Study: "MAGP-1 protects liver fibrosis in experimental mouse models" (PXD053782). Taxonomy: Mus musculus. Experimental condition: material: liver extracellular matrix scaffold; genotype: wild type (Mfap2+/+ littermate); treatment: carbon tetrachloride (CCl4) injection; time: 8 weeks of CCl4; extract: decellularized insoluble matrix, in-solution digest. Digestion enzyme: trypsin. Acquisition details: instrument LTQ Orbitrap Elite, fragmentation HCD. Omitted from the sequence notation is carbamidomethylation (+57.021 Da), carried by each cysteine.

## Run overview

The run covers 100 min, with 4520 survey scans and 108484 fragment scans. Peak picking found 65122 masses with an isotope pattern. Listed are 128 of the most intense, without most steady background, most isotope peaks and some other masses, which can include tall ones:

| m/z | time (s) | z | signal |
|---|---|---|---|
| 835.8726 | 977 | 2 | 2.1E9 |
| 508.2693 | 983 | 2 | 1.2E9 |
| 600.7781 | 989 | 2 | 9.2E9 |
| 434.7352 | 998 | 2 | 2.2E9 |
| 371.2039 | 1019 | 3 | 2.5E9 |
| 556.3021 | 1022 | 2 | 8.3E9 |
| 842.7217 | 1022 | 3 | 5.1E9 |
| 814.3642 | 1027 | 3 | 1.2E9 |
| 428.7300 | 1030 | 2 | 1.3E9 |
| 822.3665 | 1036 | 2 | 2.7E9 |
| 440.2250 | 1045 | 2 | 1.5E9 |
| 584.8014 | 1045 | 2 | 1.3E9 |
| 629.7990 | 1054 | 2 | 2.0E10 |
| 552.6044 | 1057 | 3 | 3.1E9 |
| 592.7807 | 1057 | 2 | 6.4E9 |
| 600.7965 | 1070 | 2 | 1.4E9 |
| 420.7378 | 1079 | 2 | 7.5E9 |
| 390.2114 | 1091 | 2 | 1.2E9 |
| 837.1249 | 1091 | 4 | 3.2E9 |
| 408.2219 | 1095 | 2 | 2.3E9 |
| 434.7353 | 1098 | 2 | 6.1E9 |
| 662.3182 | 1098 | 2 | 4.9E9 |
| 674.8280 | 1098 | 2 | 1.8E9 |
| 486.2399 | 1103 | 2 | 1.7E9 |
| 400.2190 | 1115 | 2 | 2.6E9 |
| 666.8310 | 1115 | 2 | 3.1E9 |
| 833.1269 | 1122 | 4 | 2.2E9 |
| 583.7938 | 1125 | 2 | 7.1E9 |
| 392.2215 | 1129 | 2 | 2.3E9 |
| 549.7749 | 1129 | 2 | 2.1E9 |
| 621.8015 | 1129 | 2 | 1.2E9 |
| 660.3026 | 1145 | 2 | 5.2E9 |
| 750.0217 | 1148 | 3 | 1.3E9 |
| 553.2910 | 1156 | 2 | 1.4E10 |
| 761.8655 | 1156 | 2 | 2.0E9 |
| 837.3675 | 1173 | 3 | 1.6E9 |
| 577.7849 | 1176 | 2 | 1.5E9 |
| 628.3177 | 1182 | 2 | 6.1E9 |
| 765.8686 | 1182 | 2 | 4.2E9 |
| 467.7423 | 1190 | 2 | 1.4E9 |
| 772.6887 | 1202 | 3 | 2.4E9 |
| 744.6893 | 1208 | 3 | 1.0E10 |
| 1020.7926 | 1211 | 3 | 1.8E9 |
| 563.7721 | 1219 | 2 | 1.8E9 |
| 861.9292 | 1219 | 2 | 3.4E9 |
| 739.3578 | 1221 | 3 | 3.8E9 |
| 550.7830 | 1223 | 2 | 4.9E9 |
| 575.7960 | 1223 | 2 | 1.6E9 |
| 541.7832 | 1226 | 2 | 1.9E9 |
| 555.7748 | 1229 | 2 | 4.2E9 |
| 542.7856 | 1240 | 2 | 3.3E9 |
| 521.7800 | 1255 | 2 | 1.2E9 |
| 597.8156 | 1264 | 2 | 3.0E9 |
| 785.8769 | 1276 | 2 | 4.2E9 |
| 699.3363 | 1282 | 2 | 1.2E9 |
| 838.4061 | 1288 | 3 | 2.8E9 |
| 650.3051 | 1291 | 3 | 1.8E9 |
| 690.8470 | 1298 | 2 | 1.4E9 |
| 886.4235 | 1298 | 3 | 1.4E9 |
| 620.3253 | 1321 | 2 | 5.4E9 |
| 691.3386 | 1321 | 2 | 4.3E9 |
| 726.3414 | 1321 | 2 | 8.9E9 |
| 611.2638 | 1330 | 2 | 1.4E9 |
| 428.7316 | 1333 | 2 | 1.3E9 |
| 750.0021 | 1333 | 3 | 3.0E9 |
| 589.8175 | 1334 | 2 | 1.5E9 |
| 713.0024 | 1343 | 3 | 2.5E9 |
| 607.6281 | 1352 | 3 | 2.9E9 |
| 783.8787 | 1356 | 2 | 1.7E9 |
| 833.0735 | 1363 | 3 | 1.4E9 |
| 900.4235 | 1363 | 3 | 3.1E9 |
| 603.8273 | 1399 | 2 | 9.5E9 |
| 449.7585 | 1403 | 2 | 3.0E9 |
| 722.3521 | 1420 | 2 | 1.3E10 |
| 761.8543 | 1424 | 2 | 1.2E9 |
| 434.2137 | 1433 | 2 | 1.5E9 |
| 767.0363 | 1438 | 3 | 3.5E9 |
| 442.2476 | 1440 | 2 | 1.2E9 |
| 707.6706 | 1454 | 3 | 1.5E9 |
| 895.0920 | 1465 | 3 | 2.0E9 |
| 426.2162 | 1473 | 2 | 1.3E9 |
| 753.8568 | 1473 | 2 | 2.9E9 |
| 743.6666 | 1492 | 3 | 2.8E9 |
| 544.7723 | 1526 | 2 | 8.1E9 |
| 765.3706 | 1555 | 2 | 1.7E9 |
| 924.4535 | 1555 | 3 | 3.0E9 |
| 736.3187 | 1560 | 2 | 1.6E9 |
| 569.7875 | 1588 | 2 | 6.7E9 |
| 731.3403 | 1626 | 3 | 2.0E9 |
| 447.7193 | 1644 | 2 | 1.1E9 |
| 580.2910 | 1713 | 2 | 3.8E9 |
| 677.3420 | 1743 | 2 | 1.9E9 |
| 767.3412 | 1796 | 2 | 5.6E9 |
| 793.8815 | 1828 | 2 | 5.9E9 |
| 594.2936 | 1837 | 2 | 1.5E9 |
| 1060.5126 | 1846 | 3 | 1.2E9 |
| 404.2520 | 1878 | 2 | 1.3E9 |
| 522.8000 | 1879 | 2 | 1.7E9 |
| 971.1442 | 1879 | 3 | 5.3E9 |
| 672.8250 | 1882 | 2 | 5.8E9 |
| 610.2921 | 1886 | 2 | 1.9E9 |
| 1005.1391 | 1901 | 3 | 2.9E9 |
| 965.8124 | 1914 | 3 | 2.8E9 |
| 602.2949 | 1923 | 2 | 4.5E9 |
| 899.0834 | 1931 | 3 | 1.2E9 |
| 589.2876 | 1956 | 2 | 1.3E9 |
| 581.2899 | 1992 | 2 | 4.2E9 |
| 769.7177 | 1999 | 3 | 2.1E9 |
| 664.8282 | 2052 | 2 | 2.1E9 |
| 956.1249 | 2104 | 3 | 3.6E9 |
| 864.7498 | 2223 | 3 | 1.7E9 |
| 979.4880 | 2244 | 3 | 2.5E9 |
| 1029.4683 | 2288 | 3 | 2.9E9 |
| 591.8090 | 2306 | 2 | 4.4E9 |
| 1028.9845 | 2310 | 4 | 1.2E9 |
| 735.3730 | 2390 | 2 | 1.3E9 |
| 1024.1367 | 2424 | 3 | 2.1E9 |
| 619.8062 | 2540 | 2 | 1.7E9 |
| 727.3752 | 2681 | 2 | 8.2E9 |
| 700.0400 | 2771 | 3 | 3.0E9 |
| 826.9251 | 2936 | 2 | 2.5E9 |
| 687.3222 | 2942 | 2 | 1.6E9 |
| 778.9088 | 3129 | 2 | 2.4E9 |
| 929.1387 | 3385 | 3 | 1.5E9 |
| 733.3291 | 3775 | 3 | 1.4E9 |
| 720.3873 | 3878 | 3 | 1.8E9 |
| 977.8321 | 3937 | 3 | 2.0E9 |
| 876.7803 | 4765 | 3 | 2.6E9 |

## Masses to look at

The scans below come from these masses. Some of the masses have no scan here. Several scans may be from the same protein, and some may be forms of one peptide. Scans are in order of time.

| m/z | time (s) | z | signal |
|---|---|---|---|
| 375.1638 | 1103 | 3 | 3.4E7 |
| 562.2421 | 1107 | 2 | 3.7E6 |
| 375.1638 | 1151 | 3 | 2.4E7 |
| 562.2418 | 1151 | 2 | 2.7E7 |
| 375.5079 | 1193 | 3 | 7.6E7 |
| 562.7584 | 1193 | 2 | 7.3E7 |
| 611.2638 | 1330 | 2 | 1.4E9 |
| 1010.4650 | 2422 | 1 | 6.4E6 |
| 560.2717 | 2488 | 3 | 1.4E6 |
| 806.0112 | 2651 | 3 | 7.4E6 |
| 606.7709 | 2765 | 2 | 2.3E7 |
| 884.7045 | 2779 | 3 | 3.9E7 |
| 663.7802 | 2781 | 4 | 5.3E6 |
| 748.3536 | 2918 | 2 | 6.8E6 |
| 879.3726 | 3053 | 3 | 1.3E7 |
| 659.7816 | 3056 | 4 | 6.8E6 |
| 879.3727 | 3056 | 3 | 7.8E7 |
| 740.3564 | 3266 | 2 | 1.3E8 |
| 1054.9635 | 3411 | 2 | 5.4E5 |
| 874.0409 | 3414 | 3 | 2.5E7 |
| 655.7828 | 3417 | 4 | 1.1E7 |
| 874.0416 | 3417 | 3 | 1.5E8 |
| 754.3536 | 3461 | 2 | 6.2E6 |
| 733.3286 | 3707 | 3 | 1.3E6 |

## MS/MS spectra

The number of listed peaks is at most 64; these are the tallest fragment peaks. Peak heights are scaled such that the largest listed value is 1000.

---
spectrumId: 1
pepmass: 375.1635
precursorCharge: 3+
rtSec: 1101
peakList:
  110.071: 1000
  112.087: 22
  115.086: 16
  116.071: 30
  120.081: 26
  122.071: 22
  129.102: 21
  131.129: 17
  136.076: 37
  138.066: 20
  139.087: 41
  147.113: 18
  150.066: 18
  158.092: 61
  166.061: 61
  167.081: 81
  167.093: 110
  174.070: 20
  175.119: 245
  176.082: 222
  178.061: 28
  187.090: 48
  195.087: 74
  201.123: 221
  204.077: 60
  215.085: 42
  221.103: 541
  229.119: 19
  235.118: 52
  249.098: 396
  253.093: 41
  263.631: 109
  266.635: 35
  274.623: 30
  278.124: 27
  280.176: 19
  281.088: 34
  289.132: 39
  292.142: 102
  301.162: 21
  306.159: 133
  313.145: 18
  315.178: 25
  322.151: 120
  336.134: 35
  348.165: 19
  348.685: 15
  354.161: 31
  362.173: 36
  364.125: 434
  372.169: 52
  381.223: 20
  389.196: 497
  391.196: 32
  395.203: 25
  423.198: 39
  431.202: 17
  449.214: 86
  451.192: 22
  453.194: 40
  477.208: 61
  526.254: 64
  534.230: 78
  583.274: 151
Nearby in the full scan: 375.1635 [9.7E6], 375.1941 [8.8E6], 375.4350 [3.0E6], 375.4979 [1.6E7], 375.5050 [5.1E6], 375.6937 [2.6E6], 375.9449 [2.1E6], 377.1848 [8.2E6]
Explained peaks: 110.071 = imm. H, 112.087 = imm. R-NH3, 158.092 = y1-NH3, 167.093 = int GH-CO, 175.119 = y1, 195.087 = int GH, 201.123 = int DL-CO, 221.103 = a2, 229.119 = int DL, 249.098 = b2, 253.093 = int HD, 289.132 = y2-NH3, 306.159 = y2, 336.134 = a3, 364.125 = b3, 372.169 = y6-NH3(2+), 389.196 = y3-CH4SO, 423.198 = int HDLG, 449.214 = a4, 453.194 = y3, 477.208 = b4, 526.254 = y4-CH4SO, 534.230 = b5, 583.274 = y5-CH4SO
Top candidate: [Gln->pyro-Glu]-QHDLGHM[Oxidation]MR
How sure: highly likely, 95%
Close rivals: none
Source protein: Fibronectin (Fn1, P11276)

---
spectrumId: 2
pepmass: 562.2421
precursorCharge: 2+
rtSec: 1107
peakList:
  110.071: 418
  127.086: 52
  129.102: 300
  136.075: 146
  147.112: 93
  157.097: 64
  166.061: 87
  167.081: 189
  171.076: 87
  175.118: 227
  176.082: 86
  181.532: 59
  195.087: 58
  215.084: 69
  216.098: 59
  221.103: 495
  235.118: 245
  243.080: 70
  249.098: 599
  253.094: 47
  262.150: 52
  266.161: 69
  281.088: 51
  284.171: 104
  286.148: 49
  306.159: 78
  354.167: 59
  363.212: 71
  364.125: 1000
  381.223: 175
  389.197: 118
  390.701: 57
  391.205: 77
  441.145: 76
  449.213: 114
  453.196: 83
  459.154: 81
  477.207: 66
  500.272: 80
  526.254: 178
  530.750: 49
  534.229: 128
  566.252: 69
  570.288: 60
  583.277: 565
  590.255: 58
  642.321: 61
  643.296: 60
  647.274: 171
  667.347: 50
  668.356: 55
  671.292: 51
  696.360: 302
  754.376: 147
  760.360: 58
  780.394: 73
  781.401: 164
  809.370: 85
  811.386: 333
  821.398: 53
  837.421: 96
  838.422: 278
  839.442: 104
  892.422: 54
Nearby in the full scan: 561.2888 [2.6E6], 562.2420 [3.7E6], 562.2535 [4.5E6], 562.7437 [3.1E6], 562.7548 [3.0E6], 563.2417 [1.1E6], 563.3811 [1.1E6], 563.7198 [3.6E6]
Same neutral mass as scan 1, in a different charge state and at about the same time. Recurring here: scan 1's b2, b3, b4, b5, y1, y2 and y3.
Explained peaks: 110.071 = imm. H, 175.118 = y1, 221.103 = a2, 249.098 = b2, 306.159 = y2, 364.125 = b3, 389.197 = y3-CH4SO, 449.213 = a4, 453.196 = y3, 477.207 = b4, 526.254 = y4-CH4SO, 534.229 = b5, 583.277 = y5-CH4SO, 590.255 = y4, 643.296 = a6, 647.274 = y5, 671.292 = b6, 696.360 = y6-CH4SO, 760.360 = y6, 811.386 = y7-CH4SO
Top candidate: [Gln->pyro-Glu]-QHDLGHM[Oxidation]MR
How sure: highly likely, 90%
Close rivals: [Gln->pyro-Glu]-QHDLGHMM[Oxidation]R - less likely, 10%
Source protein: Fibronectin (Fn1, P11276)

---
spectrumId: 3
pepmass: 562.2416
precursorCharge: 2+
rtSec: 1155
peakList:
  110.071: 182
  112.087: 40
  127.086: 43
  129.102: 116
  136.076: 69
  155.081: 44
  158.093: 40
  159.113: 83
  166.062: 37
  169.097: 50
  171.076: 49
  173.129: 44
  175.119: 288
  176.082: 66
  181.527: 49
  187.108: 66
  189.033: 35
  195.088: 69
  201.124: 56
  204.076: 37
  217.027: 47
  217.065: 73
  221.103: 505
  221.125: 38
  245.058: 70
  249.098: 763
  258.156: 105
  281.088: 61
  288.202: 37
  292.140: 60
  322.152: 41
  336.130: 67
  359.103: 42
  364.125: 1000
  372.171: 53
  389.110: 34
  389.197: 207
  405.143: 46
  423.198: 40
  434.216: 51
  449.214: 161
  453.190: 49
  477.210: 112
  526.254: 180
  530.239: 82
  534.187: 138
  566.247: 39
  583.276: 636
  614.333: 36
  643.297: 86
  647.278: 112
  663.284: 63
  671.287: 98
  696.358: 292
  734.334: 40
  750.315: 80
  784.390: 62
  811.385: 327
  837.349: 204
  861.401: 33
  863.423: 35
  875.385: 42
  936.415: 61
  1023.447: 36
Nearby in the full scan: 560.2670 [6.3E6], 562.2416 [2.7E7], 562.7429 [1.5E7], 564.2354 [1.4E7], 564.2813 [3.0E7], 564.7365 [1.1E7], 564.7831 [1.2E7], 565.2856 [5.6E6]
The same neutral mass as scan 1, in a different charge state. A modification may sit on another residue here, which would move the fragments between the two sites. Shared peaks include scan 1's b2, b3, b4, y1 and y3.
Explained peaks: 110.071 = imm. H, 112.087 = imm. R-NH3, 158.093 = y1-NH3, 175.119 = y1, 195.088 = int GH, 221.103 = a2, 249.098 = b2, 258.156 = y2-CH4SO, 322.152 = y2, 336.130 = a3, 364.125 = b3, 372.171 = y6-NH3(2+), 389.197 = y3-CH4SO, 423.198 = int HDLG, 449.214 = a4, 453.190 = y3, 477.210 = b4, 526.254 = y4-CH4SO, 530.239 = precursor-CH4SO(2+), 583.276 = y5-CH4SO, 643.297 = a6, 647.278 = y5, 671.287 = b6, 696.358 = y6-CH4SO, 811.385 = y7-CH4SO, 875.385 = y7
Top candidate: [Gln->pyro-Glu]-QHDLGHMM[Oxidation]R
How sure: highly likely, 85%
Close rivals: [Gln->pyro-Glu]-QHDLGHM[Oxidation]MR - less likely, 15%
Source protein: Fibronectin (Fn1, P11276)

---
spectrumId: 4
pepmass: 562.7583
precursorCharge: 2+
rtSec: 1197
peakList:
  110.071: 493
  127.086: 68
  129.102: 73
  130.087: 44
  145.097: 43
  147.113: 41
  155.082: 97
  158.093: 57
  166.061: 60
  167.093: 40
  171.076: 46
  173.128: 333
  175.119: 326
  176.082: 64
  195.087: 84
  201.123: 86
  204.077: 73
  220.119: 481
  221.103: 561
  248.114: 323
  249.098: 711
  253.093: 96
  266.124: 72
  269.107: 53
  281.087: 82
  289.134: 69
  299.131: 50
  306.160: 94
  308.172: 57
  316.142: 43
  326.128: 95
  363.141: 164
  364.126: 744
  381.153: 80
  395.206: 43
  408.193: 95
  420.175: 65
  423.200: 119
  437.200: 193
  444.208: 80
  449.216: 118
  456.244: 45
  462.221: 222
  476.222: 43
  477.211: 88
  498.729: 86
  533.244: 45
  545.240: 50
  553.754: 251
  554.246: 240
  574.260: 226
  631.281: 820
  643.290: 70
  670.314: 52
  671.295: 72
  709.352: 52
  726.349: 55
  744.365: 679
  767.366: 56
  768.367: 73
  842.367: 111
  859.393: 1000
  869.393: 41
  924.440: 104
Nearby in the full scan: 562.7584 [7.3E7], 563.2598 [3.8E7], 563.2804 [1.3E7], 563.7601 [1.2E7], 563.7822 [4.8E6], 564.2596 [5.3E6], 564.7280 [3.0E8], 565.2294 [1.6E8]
Explained peaks: 110.071 = imm. H, 158.093 = y1-NH3, 167.093 = int GH-CO, 175.119 = y1, 195.087 = int GH, 248.114 = b2-H2O, 249.098 = b2-NH3, 253.093 = int HD, 266.124 = b2, 269.107 = int HM, 289.134 = y2-NH3, 306.160 = y2, 308.172 = int LGH, 316.142 = y5(2+), 326.128 = int GHM, 363.141 = b3-H2O, 364.126 = b3-NH3, 381.153 = b3, 420.175 = y3-NH3, 423.200 = int HDLG, 437.200 = y3, 476.222 = b4-H2O, 477.211 = b4-NH3, 498.729 = y8(2+), 533.244 = b5-H2O, 553.754 = precursor-H2O(2+), 554.246 = precursor-NH3(2+), 574.260 = y4, 631.281 = y5, 671.295 = b6-NH3, 744.365 = y6, 842.367 = y7-NH3, 859.393 = y7
Top candidate: QHDLGHMMR
How sure: almost certain, 99%
Close rivals: none
Source protein: Fibronectin (Fn1, P11276)

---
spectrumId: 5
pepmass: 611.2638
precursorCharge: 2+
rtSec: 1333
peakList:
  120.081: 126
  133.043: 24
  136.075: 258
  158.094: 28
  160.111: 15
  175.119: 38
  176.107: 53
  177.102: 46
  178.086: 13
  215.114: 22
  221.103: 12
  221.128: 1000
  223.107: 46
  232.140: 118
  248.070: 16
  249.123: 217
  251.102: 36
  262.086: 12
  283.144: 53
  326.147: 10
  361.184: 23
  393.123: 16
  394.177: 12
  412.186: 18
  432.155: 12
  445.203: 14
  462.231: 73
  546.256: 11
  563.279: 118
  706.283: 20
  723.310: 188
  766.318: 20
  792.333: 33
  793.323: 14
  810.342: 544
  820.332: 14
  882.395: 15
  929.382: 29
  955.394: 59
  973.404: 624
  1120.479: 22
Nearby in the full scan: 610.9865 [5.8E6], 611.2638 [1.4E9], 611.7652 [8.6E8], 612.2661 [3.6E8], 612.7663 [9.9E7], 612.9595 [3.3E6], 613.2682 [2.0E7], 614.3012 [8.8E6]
Explained peaks: 120.081 = imm. F, 133.043 = imm. C(cam), 136.075 = imm. Y, 158.094 = y1-NH3, 175.119 = y1, 215.114 = y2-NH3, 221.128 = a2, 223.107 = int YS-CO, 232.140 = y2, 248.070 = int SC, 249.123 = b2, 251.102 = int YS, 262.086 = int CT, 361.184 = y3, 394.177 = b3-H2O, 412.186 = b3, 445.203 = y4-NH3, 462.231 = y4, 546.256 = y5-NH3, 563.279 = y5, 706.283 = y6-NH3, 723.310 = y6, 792.333 = y7-H2O, 793.323 = y7-NH3, 810.342 = y7, 955.394 = y8-H2O, 973.404 = y8, 1120.479 = y9
Top candidate: TFYSCTTEGR
How sure: almost certain, 99%
Close rivals: none
Source protein: Fibronectin (Fn1, P11276)

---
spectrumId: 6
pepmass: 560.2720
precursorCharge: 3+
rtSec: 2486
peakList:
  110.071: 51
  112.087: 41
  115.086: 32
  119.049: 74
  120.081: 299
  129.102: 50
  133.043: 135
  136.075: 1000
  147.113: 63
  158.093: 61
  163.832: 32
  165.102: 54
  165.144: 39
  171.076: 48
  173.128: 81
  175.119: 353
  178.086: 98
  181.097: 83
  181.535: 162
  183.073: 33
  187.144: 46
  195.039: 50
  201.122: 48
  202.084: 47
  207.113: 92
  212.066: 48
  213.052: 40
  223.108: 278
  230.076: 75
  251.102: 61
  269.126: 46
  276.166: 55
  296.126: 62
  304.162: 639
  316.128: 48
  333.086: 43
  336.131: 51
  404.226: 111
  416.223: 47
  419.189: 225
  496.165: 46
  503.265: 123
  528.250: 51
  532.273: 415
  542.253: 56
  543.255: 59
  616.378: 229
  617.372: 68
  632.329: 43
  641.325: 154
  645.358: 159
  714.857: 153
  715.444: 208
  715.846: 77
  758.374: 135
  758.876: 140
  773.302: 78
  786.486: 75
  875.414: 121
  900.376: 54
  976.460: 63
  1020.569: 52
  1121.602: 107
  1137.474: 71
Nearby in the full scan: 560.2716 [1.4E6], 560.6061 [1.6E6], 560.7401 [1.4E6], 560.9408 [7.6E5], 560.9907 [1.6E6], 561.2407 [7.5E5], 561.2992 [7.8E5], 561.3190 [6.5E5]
Explained peaks: 110.071 = imm. H, 112.087 = imm. R-NH3, 120.081 = imm. F, 133.043 = imm. C(cam), 136.075 = imm. Y, 158.093 = y1-NH3, 175.119 = y1, 223.108 = a2, 251.102 = b2, 276.166 = y2, 336.131 = int TD[Dehydrated]H, 404.226 = y3, 496.165 = int CTD[Dehydrated]H, 616.378 = y5, 632.329 = y11-H2O(2+), 641.325 = y11(2+), 714.857 = y12(2+), 715.444 = y6, 758.374 = y13(2+), 758.876 = y13(2+) iso1, 786.486 = y7, 1020.569 = y9, 1121.602 = y10
Top candidate: YSFCTD[Dehydrated]HAVLVQTR
How sure: more likely than not, 65%
Close rivals: YSFCT[Dehydrated]DHAVLVQTR - less likely, 20%
Source protein: Fibronectin (Fn1, P11276)

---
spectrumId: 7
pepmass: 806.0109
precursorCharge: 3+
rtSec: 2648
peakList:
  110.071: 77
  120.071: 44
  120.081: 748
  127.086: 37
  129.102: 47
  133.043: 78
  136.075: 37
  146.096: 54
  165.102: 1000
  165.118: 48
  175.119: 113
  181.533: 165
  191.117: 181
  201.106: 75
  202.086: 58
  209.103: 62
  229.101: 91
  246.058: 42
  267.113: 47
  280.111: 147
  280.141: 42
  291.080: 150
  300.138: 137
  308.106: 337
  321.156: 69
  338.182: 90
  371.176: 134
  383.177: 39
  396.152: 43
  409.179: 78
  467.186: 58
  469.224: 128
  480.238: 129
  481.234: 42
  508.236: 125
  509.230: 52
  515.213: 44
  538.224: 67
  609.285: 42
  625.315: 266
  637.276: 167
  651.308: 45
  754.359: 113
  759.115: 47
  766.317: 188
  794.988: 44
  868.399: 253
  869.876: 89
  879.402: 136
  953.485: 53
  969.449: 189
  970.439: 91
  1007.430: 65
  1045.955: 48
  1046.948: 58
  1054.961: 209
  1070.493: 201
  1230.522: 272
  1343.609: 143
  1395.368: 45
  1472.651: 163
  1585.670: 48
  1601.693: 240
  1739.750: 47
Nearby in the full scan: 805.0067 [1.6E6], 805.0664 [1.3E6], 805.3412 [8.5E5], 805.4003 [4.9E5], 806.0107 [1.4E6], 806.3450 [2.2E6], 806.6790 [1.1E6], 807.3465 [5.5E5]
Explained peaks: 110.071 = imm. H, 120.081 = imm. F, 133.043 = imm. C(cam), 136.075 = imm. Y, 175.119 = y1, 201.106 = int PM-CO, 209.103 = int AH, 229.101 = int PM, 280.111 = a2, 280.141 = int AAH, 300.138 = int PMA, 308.106 = b2, 321.156 = y2-NH3, 338.182 = y2, 371.176 = int PMAA, 396.152 = int HEE, 467.186 = int AHEE, 469.224 = y3, 508.236 = int PMAAH, 625.315 = y5, 637.276 = int PMAAHE, 754.359 = y6, 868.399 = y7, 869.876 = y14(2+), 969.449 = y8, 1045.955 = y18-H2O(2+), 1054.961 = y18(2+), 1070.493 = y9, 1230.522 = y10, 1343.609 = y11, 1472.651 = y12, 1601.693 = y13
Top candidate: FCPMAAHEEICTTNEGVMYR
How sure: almost certain, 99%
Close rivals: none
Source protein: Fibronectin (Fn1, P11276)

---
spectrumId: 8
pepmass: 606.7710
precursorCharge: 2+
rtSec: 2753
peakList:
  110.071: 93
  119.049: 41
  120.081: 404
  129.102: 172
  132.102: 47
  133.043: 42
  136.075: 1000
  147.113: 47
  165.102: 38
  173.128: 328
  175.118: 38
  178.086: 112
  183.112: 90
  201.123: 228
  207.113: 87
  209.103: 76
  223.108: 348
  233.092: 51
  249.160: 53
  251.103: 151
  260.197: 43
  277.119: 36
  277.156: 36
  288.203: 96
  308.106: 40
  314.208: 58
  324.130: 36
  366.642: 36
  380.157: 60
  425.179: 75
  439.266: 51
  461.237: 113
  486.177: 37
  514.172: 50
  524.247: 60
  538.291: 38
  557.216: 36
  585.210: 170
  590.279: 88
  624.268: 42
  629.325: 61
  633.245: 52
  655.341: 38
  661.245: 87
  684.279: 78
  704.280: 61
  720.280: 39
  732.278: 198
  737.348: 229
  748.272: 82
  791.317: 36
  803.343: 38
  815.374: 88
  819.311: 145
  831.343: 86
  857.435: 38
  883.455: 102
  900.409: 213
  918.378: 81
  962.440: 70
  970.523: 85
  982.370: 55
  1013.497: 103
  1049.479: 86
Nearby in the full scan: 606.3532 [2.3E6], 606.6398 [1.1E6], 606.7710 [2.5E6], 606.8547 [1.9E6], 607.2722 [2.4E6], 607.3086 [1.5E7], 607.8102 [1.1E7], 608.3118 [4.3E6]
Explained peaks: 110.071 = imm. H, 120.081 = imm. F, 132.102 = y1, 133.043 = imm. C(cam), 136.075 = imm. Y, 223.108 = a2, 233.092 = b2-H2O, 251.103 = b2, 324.130 = int DHA, 380.157 = b3-H2O, 425.179 = int TDHA, 439.266 = y4, 514.172 = int CTDH, 655.341 = y6, 815.374 = y7, 962.440 = y8, 982.370 = b8, 1049.479 = y9
Top candidate: YSFCTDHAVL
How sure: highly likely, 95%
Close rivals: none
Source protein: Fibronectin (Fn1, P11276)

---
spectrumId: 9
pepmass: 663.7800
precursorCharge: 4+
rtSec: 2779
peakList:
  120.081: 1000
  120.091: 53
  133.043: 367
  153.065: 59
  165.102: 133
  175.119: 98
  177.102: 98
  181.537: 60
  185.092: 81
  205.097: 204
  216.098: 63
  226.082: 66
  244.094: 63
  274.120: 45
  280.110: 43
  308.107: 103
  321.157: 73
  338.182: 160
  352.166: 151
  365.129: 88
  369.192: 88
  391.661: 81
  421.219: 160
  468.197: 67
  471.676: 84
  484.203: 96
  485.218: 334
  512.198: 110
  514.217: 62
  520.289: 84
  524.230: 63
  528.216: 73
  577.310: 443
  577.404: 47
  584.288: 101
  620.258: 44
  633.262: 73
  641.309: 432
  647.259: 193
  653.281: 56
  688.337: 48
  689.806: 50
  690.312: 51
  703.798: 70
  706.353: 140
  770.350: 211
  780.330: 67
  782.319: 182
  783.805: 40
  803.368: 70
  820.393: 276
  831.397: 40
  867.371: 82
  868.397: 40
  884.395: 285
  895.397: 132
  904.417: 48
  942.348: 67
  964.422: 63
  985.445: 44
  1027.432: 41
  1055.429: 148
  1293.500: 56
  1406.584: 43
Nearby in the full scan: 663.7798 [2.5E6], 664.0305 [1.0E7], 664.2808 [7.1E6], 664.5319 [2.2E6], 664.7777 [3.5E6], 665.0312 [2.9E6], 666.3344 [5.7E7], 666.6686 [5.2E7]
Explained peaks: 120.081 = imm. F, 133.043 = imm. C(cam), 175.119 = y1, 177.102 = a2, 205.097 = b2, 216.098 = int TN, 226.082 = int NE-H2O, 244.094 = int NE, 274.120 = int IC, 280.110 = int FC-CO, 308.107 = int FC, 321.157 = y5(2+), 338.182 = y2, 352.166 = b3, 365.129 = int GFC, 421.219 = y3-CH4SO, 468.197 = y3-NH3, 484.203 = a4, 485.218 = y3, 512.198 = b4, 520.289 = y4-CH4SO, 524.230 = int PM[Oxidation]AAH, 577.310 = y5-CH4SO, 584.288 = y4, 641.309 = y5, 647.259 = b11(2+), 703.798 = b12(2+), 706.353 = y6-CH4SO, 770.350 = y6, 783.805 = b13(2+), 820.393 = y7-CH4SO, 867.371 = y7-NH3, 884.395 = y7, 985.445 = y8, 1293.500 = b11, 1406.584 = b12
Top candidate: FGFCPM[Oxidation]AAHEEICTTNEGVM[Oxidation]YR
How sure: almost certain, 99%
Close rivals: none
Source protein: Fibronectin (Fn1, P11276)

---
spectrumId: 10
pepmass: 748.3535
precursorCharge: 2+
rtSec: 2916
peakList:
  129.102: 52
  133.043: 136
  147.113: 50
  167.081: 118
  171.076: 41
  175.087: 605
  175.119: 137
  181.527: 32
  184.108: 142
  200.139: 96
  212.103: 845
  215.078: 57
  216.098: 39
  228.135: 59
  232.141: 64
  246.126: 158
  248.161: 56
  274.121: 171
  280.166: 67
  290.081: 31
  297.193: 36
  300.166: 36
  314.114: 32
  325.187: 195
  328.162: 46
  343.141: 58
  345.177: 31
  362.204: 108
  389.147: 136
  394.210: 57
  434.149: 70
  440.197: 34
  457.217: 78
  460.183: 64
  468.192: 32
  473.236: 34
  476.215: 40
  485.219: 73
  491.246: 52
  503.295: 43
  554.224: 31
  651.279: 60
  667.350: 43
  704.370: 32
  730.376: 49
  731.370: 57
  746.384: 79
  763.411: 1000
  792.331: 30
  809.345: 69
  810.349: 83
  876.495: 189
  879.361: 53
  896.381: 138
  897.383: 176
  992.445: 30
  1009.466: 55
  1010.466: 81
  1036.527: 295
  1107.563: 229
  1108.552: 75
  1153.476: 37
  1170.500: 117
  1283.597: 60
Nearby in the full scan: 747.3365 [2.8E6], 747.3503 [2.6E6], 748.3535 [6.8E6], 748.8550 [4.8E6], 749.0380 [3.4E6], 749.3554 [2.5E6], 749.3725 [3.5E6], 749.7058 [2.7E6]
Explained peaks: 133.043 = imm. C(cam), 175.119 = y1, 389.147 = b3, 434.149 = int W[Oxidation]AC, 460.183 = b4, 476.215 = int PYSQ, 503.295 = y4, 746.384 = y6-NH3, 763.411 = y6, 876.495 = y7, 1036.527 = y8, 1107.563 = y9
Top candidate: GEW[Oxidation]ACIPYSQLR
How sure: more likely than not, 70%
Close rivals: none
Source protein: Fibronectin (Fn1, P11276), if the peptide is right

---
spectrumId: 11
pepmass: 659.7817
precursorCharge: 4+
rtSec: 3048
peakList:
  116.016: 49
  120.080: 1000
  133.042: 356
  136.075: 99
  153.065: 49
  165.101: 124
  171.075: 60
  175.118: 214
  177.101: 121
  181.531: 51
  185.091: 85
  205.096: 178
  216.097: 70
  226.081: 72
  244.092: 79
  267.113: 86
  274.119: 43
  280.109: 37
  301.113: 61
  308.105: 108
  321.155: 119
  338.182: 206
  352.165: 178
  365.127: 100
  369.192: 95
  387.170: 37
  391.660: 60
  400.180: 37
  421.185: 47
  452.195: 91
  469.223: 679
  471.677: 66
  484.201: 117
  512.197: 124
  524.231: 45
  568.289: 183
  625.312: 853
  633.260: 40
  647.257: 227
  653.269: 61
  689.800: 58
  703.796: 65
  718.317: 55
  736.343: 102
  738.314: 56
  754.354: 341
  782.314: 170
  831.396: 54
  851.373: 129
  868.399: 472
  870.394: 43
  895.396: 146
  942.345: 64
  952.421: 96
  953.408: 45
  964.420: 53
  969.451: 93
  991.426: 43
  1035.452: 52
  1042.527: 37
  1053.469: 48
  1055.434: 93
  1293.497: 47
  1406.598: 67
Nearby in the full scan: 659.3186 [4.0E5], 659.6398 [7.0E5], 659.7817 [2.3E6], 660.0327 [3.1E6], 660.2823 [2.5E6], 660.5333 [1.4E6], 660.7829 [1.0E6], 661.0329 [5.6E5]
Compared with scan 9, the neutral mass is about 15.99 Da lighter. Recurring here: that scan's b3, b4, b11, b11(2+), b12, b12(2+), y1 and y2. Moved by the same mass: scan 9's y3 to 469.223, y4 to 568.289, y5 to 625.312, y6 to 754.354, y7 to 868.399.
Explained peaks: 120.080 = imm. F, 133.042 = imm. C(cam), 136.075 = imm. Y, 175.118 = y1, 177.101 = a2, 205.096 = b2, 216.097 = int TN, 226.081 = int NE-H2O, 244.092 = int NE, 280.109 = int FC-CO, 301.113 = int NEG, 308.105 = int FC, 321.155 = y2-NH3, 338.182 = y2, 352.165 = b3, 365.127 = int GFC, 387.170 = int PM[Oxidation]AA, 400.180 = int NEGV, 452.195 = y3-NH3, 469.223 = y3, 484.201 = a4, 512.197 = b4, 524.231 = int PM[Oxidation]AAH, 568.289 = y4, 625.312 = y5, 647.257 = b11(2+), 653.269 = int PM[Oxidation]AAHE, 703.796 = b12(2+), 736.343 = y6-H2O, 754.354 = y6, 851.373 = y7-NH3, 868.399 = y7, 952.421 = y8-NH3, 969.451 = y8, 1053.469 = y9-NH3, 1293.497 = b11, 1406.598 = b12
Top candidate: FGFCPM[Oxidation]AAHEEICTTNEGVMYR
How sure: almost certain, 99%
Close rivals: none
Source protein: Fibronectin (Fn1, P11276)

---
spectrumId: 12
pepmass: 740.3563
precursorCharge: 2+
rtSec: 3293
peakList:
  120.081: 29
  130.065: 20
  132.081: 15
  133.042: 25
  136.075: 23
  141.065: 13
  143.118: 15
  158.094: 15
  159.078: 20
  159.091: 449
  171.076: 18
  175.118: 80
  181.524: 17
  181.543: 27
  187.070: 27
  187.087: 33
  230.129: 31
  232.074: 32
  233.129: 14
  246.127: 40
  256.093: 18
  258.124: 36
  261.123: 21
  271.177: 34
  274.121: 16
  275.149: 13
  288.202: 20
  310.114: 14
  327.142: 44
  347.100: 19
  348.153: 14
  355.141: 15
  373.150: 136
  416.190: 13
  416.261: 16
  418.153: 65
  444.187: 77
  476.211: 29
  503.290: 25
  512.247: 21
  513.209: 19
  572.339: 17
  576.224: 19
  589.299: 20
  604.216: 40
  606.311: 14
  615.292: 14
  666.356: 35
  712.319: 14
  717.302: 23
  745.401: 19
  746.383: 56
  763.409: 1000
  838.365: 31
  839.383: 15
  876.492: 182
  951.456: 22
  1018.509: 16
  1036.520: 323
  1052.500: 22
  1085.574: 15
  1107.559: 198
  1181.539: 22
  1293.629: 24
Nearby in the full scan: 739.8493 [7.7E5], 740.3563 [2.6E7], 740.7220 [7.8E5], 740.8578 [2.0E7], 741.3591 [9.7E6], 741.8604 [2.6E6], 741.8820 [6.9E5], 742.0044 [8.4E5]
Explained peaks: 133.042 = imm. C(cam), 136.075 = imm. Y, 158.094 = y1-NH3, 159.078 = a2, 159.091 = imm. W, 175.118 = y1, 187.070 = b2, 230.129 = int WA-CO, 232.074 = int AC, 233.129 = int PY-CO, 246.127 = int CI-CO, 258.124 = int WA, 261.123 = int PY, 271.177 = y2-NH3, 274.121 = int CI, 288.202 = y2, 348.153 = int PYS, 355.141 = b3-H2O, 373.150 = b3, 416.190 = a4, 416.261 = y3, 418.153 = int WAC, 444.187 = b4, 476.211 = int PYSQ, 503.290 = y4, 576.224 = a5, 589.299 = int PYSQL, 604.216 = b5, 666.356 = y5, 717.302 = b6, 745.401 = y6-H2O, 746.383 = y6-NH3, 763.409 = y6, 876.492 = y7, 1018.509 = y8-H2O, 1036.520 = y8, 1107.559 = y9, 1293.629 = y10
Top candidate: GEWACIPYSQLR
How sure: almost certain, 99%
Close rivals: none
Source protein: Fibronectin (Fn1, P11276)

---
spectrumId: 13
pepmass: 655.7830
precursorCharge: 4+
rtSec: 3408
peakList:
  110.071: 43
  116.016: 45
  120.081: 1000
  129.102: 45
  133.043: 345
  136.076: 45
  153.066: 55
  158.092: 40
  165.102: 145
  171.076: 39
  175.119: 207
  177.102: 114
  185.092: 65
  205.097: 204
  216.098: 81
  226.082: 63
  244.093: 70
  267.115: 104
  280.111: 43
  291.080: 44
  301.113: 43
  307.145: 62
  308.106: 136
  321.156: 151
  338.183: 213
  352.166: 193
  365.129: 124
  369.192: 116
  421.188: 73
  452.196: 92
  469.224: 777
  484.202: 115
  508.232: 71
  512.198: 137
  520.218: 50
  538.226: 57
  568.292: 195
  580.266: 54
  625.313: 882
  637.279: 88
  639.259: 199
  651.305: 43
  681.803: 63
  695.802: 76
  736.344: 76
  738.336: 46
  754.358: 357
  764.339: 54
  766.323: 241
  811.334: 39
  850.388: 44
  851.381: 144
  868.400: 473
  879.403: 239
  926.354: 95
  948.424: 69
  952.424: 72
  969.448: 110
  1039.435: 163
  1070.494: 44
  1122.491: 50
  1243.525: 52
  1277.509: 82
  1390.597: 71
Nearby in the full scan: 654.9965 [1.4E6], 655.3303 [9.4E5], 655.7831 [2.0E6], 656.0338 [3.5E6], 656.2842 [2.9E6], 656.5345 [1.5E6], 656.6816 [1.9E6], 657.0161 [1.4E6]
Relative to scan 11, the neutral mass is about 15.99 Da lighter. Shared peaks include that scan's y1, y2, y3, y4, y5, y6, y7 and y8. Shifted by that mass, divided by the ion's charge: scan 11's b11 to 1277.509, b11(2+) to 639.259, b12 to 1390.597, b12(2+) to 695.802.
Explained peaks: 110.071 = imm. H, 120.081 = imm. F, 133.043 = imm. C(cam), 136.076 = imm. Y, 158.092 = y1-NH3, 175.119 = y1, 177.102 = a2, 205.097 = b2, 216.098 = int TN, 226.082 = int NE-H2O, 244.093 = int NE, 280.111 = int FC-CO, 301.113 = int NEG, 308.106 = int FC, 321.156 = y2-NH3, 338.183 = y2, 352.166 = b3, 365.129 = int GFC, 452.196 = y3-NH3, 469.224 = y3, 484.202 = a4, 508.232 = int PMAAH, 512.198 = b4, 568.292 = y4, 625.313 = y5, 637.279 = int PMAAHE, 639.259 = b11(2+), 695.802 = b12(2+), 736.344 = y6-H2O, 754.358 = y6, 811.334 = b7, 850.388 = y7-H2O, 851.381 = y7-NH3, 868.400 = y7, 952.424 = y8-NH3, 969.448 = y8, 1070.494 = y9, 1277.509 = b11, 1390.597 = b12
Top candidate: FGFCPMAAHEEICTTNEGVMYR
How sure: almost certain, 99%
Close rivals: none
Source protein: Fibronectin (Fn1, P11276)

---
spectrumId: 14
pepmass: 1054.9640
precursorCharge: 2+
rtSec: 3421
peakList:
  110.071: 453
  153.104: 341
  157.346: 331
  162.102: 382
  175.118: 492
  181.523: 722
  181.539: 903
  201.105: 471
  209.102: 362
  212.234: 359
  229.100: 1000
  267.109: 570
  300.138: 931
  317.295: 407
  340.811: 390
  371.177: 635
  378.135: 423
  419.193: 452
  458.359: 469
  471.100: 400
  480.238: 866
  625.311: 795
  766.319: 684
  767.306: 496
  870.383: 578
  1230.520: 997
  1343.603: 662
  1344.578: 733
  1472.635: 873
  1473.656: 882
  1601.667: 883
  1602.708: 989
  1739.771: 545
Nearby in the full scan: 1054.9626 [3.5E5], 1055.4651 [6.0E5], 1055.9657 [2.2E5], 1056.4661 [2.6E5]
Relative to scan 7, this peptide measures about 307.10 Da lighter. The peaks in common include scan 7's y1, y5, y10, y11 and y12.
Explained peaks: 110.071 = imm. H, 175.118 = y1, 201.105 = a2, 209.102 = int AH, 229.100 = b2, 267.109 = int HE, 300.138 = b3, 371.177 = b4, 625.311 = y5, 766.319 = b7, 1230.520 = y10, 1343.603 = y11, 1472.635 = y12
Top candidate: PMAAHEEICTTNEGVMYR
How sure: almost certain, 99%
Close rivals: none
Source protein: Fibronectin (Fn1, P11276)

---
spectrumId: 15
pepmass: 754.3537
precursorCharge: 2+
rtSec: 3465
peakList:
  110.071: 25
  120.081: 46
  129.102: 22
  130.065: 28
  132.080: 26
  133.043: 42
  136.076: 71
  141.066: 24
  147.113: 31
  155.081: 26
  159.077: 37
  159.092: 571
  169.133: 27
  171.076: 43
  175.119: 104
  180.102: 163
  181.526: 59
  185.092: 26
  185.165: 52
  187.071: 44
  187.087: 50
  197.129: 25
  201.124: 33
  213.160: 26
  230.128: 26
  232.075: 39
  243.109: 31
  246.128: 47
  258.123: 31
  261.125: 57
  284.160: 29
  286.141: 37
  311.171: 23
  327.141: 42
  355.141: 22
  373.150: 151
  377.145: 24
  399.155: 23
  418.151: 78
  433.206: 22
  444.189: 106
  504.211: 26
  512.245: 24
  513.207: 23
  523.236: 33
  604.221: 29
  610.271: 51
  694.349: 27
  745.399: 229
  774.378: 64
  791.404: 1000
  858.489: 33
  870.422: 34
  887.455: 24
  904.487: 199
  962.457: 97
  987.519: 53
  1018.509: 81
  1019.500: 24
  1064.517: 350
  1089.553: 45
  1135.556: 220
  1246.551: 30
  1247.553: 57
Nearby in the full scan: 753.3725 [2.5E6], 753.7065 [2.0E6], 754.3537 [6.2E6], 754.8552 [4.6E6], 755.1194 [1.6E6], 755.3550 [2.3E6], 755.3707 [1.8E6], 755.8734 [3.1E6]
Against scan 12, this peptide measures about 27.99 Da heavier. The peaks in common include scan 12's b2, b3, b4, b5 and y1. Moved by the same mass: that scan's y5 to 694.349, y6 to 791.404, y7 to 904.487, y8 to 1064.517, y9 to 1135.556.
Explained peaks: 133.043 = imm. C(cam), 136.076 = imm. Y, 159.077 = a2, 159.092 = imm. W, 175.119 = y1, 187.071 = b2, 230.128 = int WA-CO, 232.075 = int AC, 258.123 = int WA, 261.125 = int PY, 355.141 = b3-H2O, 373.150 = b3, 418.151 = int WAC, 444.189 = b4, 504.211 = int PYS[Formyl]Q, 604.221 = b5, 694.349 = y5, 774.378 = y6-NH3, 791.404 = y6, 887.455 = y7-NH3, 904.487 = y7, 1064.517 = y8, 1135.556 = y9
Top candidate: GEWACIPYS[Formyl]QLR
How sure: highly likely, 85%
Close rivals: none
Source protein: Fibronectin (Fn1, P11276)

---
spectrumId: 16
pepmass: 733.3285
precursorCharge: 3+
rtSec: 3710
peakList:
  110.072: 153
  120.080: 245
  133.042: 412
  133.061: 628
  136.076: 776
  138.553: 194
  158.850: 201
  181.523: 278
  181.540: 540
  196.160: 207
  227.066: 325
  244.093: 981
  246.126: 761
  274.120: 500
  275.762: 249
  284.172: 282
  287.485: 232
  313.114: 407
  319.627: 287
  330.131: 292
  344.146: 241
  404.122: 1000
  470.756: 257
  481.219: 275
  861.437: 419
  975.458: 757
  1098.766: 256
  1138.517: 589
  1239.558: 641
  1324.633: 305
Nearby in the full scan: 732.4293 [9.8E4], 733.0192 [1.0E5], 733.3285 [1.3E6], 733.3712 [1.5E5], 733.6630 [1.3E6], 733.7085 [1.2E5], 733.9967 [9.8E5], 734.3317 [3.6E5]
Explained peaks: 110.072 = imm. H, 120.080 = imm. F, 133.042 = imm. C(cam), 136.076 = imm. Y, 227.066 = b2-NH3, 244.093 = b2, 246.126 = int CI-CO, 274.120 = int CI, 284.172 = y2, 330.131 = int VDD, 344.146 = int DDI, 404.122 = b3, 975.458 = y8, 1138.517 = y9, 1239.558 = y10
Top candidate: DQCIVDDITYN[Deamidated]VNDTFHK
How sure: about even, 50%
Close rivals: DQCIVDDITYNVN[Deamidated]DTFHK - less likely, 35%
Source protein: Fibronectin (Fn1, P11276)

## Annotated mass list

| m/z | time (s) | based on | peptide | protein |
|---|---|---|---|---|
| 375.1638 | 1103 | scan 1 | [Gln->pyro-Glu]-QHDLGHM[Oxidation]MR | Fn1 |
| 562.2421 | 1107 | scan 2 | [Gln->pyro-Glu]-QHDLGHM[Oxidation]MR (site uncertain) | Fn1 |
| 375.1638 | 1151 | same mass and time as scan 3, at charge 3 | [Gln->pyro-Glu]-QHDLGHMM[Oxidation]R (site uncertain) | Fn1 |
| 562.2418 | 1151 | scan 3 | [Gln->pyro-Glu]-QHDLGHMM[Oxidation]R (site uncertain) | Fn1 |
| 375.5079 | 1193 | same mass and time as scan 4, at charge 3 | QHDLGHMMR | Fn1 |
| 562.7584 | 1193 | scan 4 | QHDLGHMMR | Fn1 |
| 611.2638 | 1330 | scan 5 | TFYSCTTEGR | Fn1 |
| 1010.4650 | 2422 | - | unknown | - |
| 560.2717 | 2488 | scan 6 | YSFCTD[Dehydrated]HAVLVQTR (site uncertain) | Fn1 |
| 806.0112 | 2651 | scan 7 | FCPMAAHEEICTTNEGVMYR | Fn1 |
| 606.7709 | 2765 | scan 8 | YSFCTDHAVL | Fn1 |
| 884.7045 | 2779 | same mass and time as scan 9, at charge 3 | FGFCPM[Oxidation]AAHEEICTTNEGVM[Oxidation]YR | Fn1 |
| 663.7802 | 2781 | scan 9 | FGFCPM[Oxidation]AAHEEICTTNEGVM[Oxidation]YR | Fn1 |
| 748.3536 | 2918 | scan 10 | GEW[Oxidation]ACIPYSQLR (uncertain) | Fn1, if the peptide is right |
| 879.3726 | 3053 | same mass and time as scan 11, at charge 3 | FGFCPM[Oxidation]AAHEEICTTNEGVMYR | Fn1 |
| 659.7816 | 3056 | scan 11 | FGFCPM[Oxidation]AAHEEICTTNEGVMYR | Fn1 |
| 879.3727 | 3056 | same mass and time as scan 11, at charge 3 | FGFCPM[Oxidation]AAHEEICTTNEGVMYR | Fn1 |
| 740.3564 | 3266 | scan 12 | GEWACIPYSQLR | Fn1 |
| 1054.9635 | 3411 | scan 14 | PMAAHEEICTTNEGVMYR | Fn1 |
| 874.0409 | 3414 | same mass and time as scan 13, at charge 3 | FGFCPMAAHEEICTTNEGVMYR | Fn1 |
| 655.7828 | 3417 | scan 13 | FGFCPMAAHEEICTTNEGVMYR | Fn1 |
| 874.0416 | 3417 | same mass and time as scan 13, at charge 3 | FGFCPMAAHEEICTTNEGVMYR | Fn1 |
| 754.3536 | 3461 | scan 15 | GEWACIPYS[Formyl]QLR | Fn1 |
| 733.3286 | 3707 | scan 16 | DQCIVDDITYN[Deamidated]VNDTFHK (site uncertain) | Fn1 |

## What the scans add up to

- Scans 1, 2, 3, 4, 5, 6, 7, 8, 9, 11, 12, 13, 14, 15 and 16: 9 peptides of Fibronectin (Fn1, P11276). These scans cover residues 370-379, 398-411, 458-479, 487-495 and 504-533 of its 2477 residues. Scan 10 may belong here too.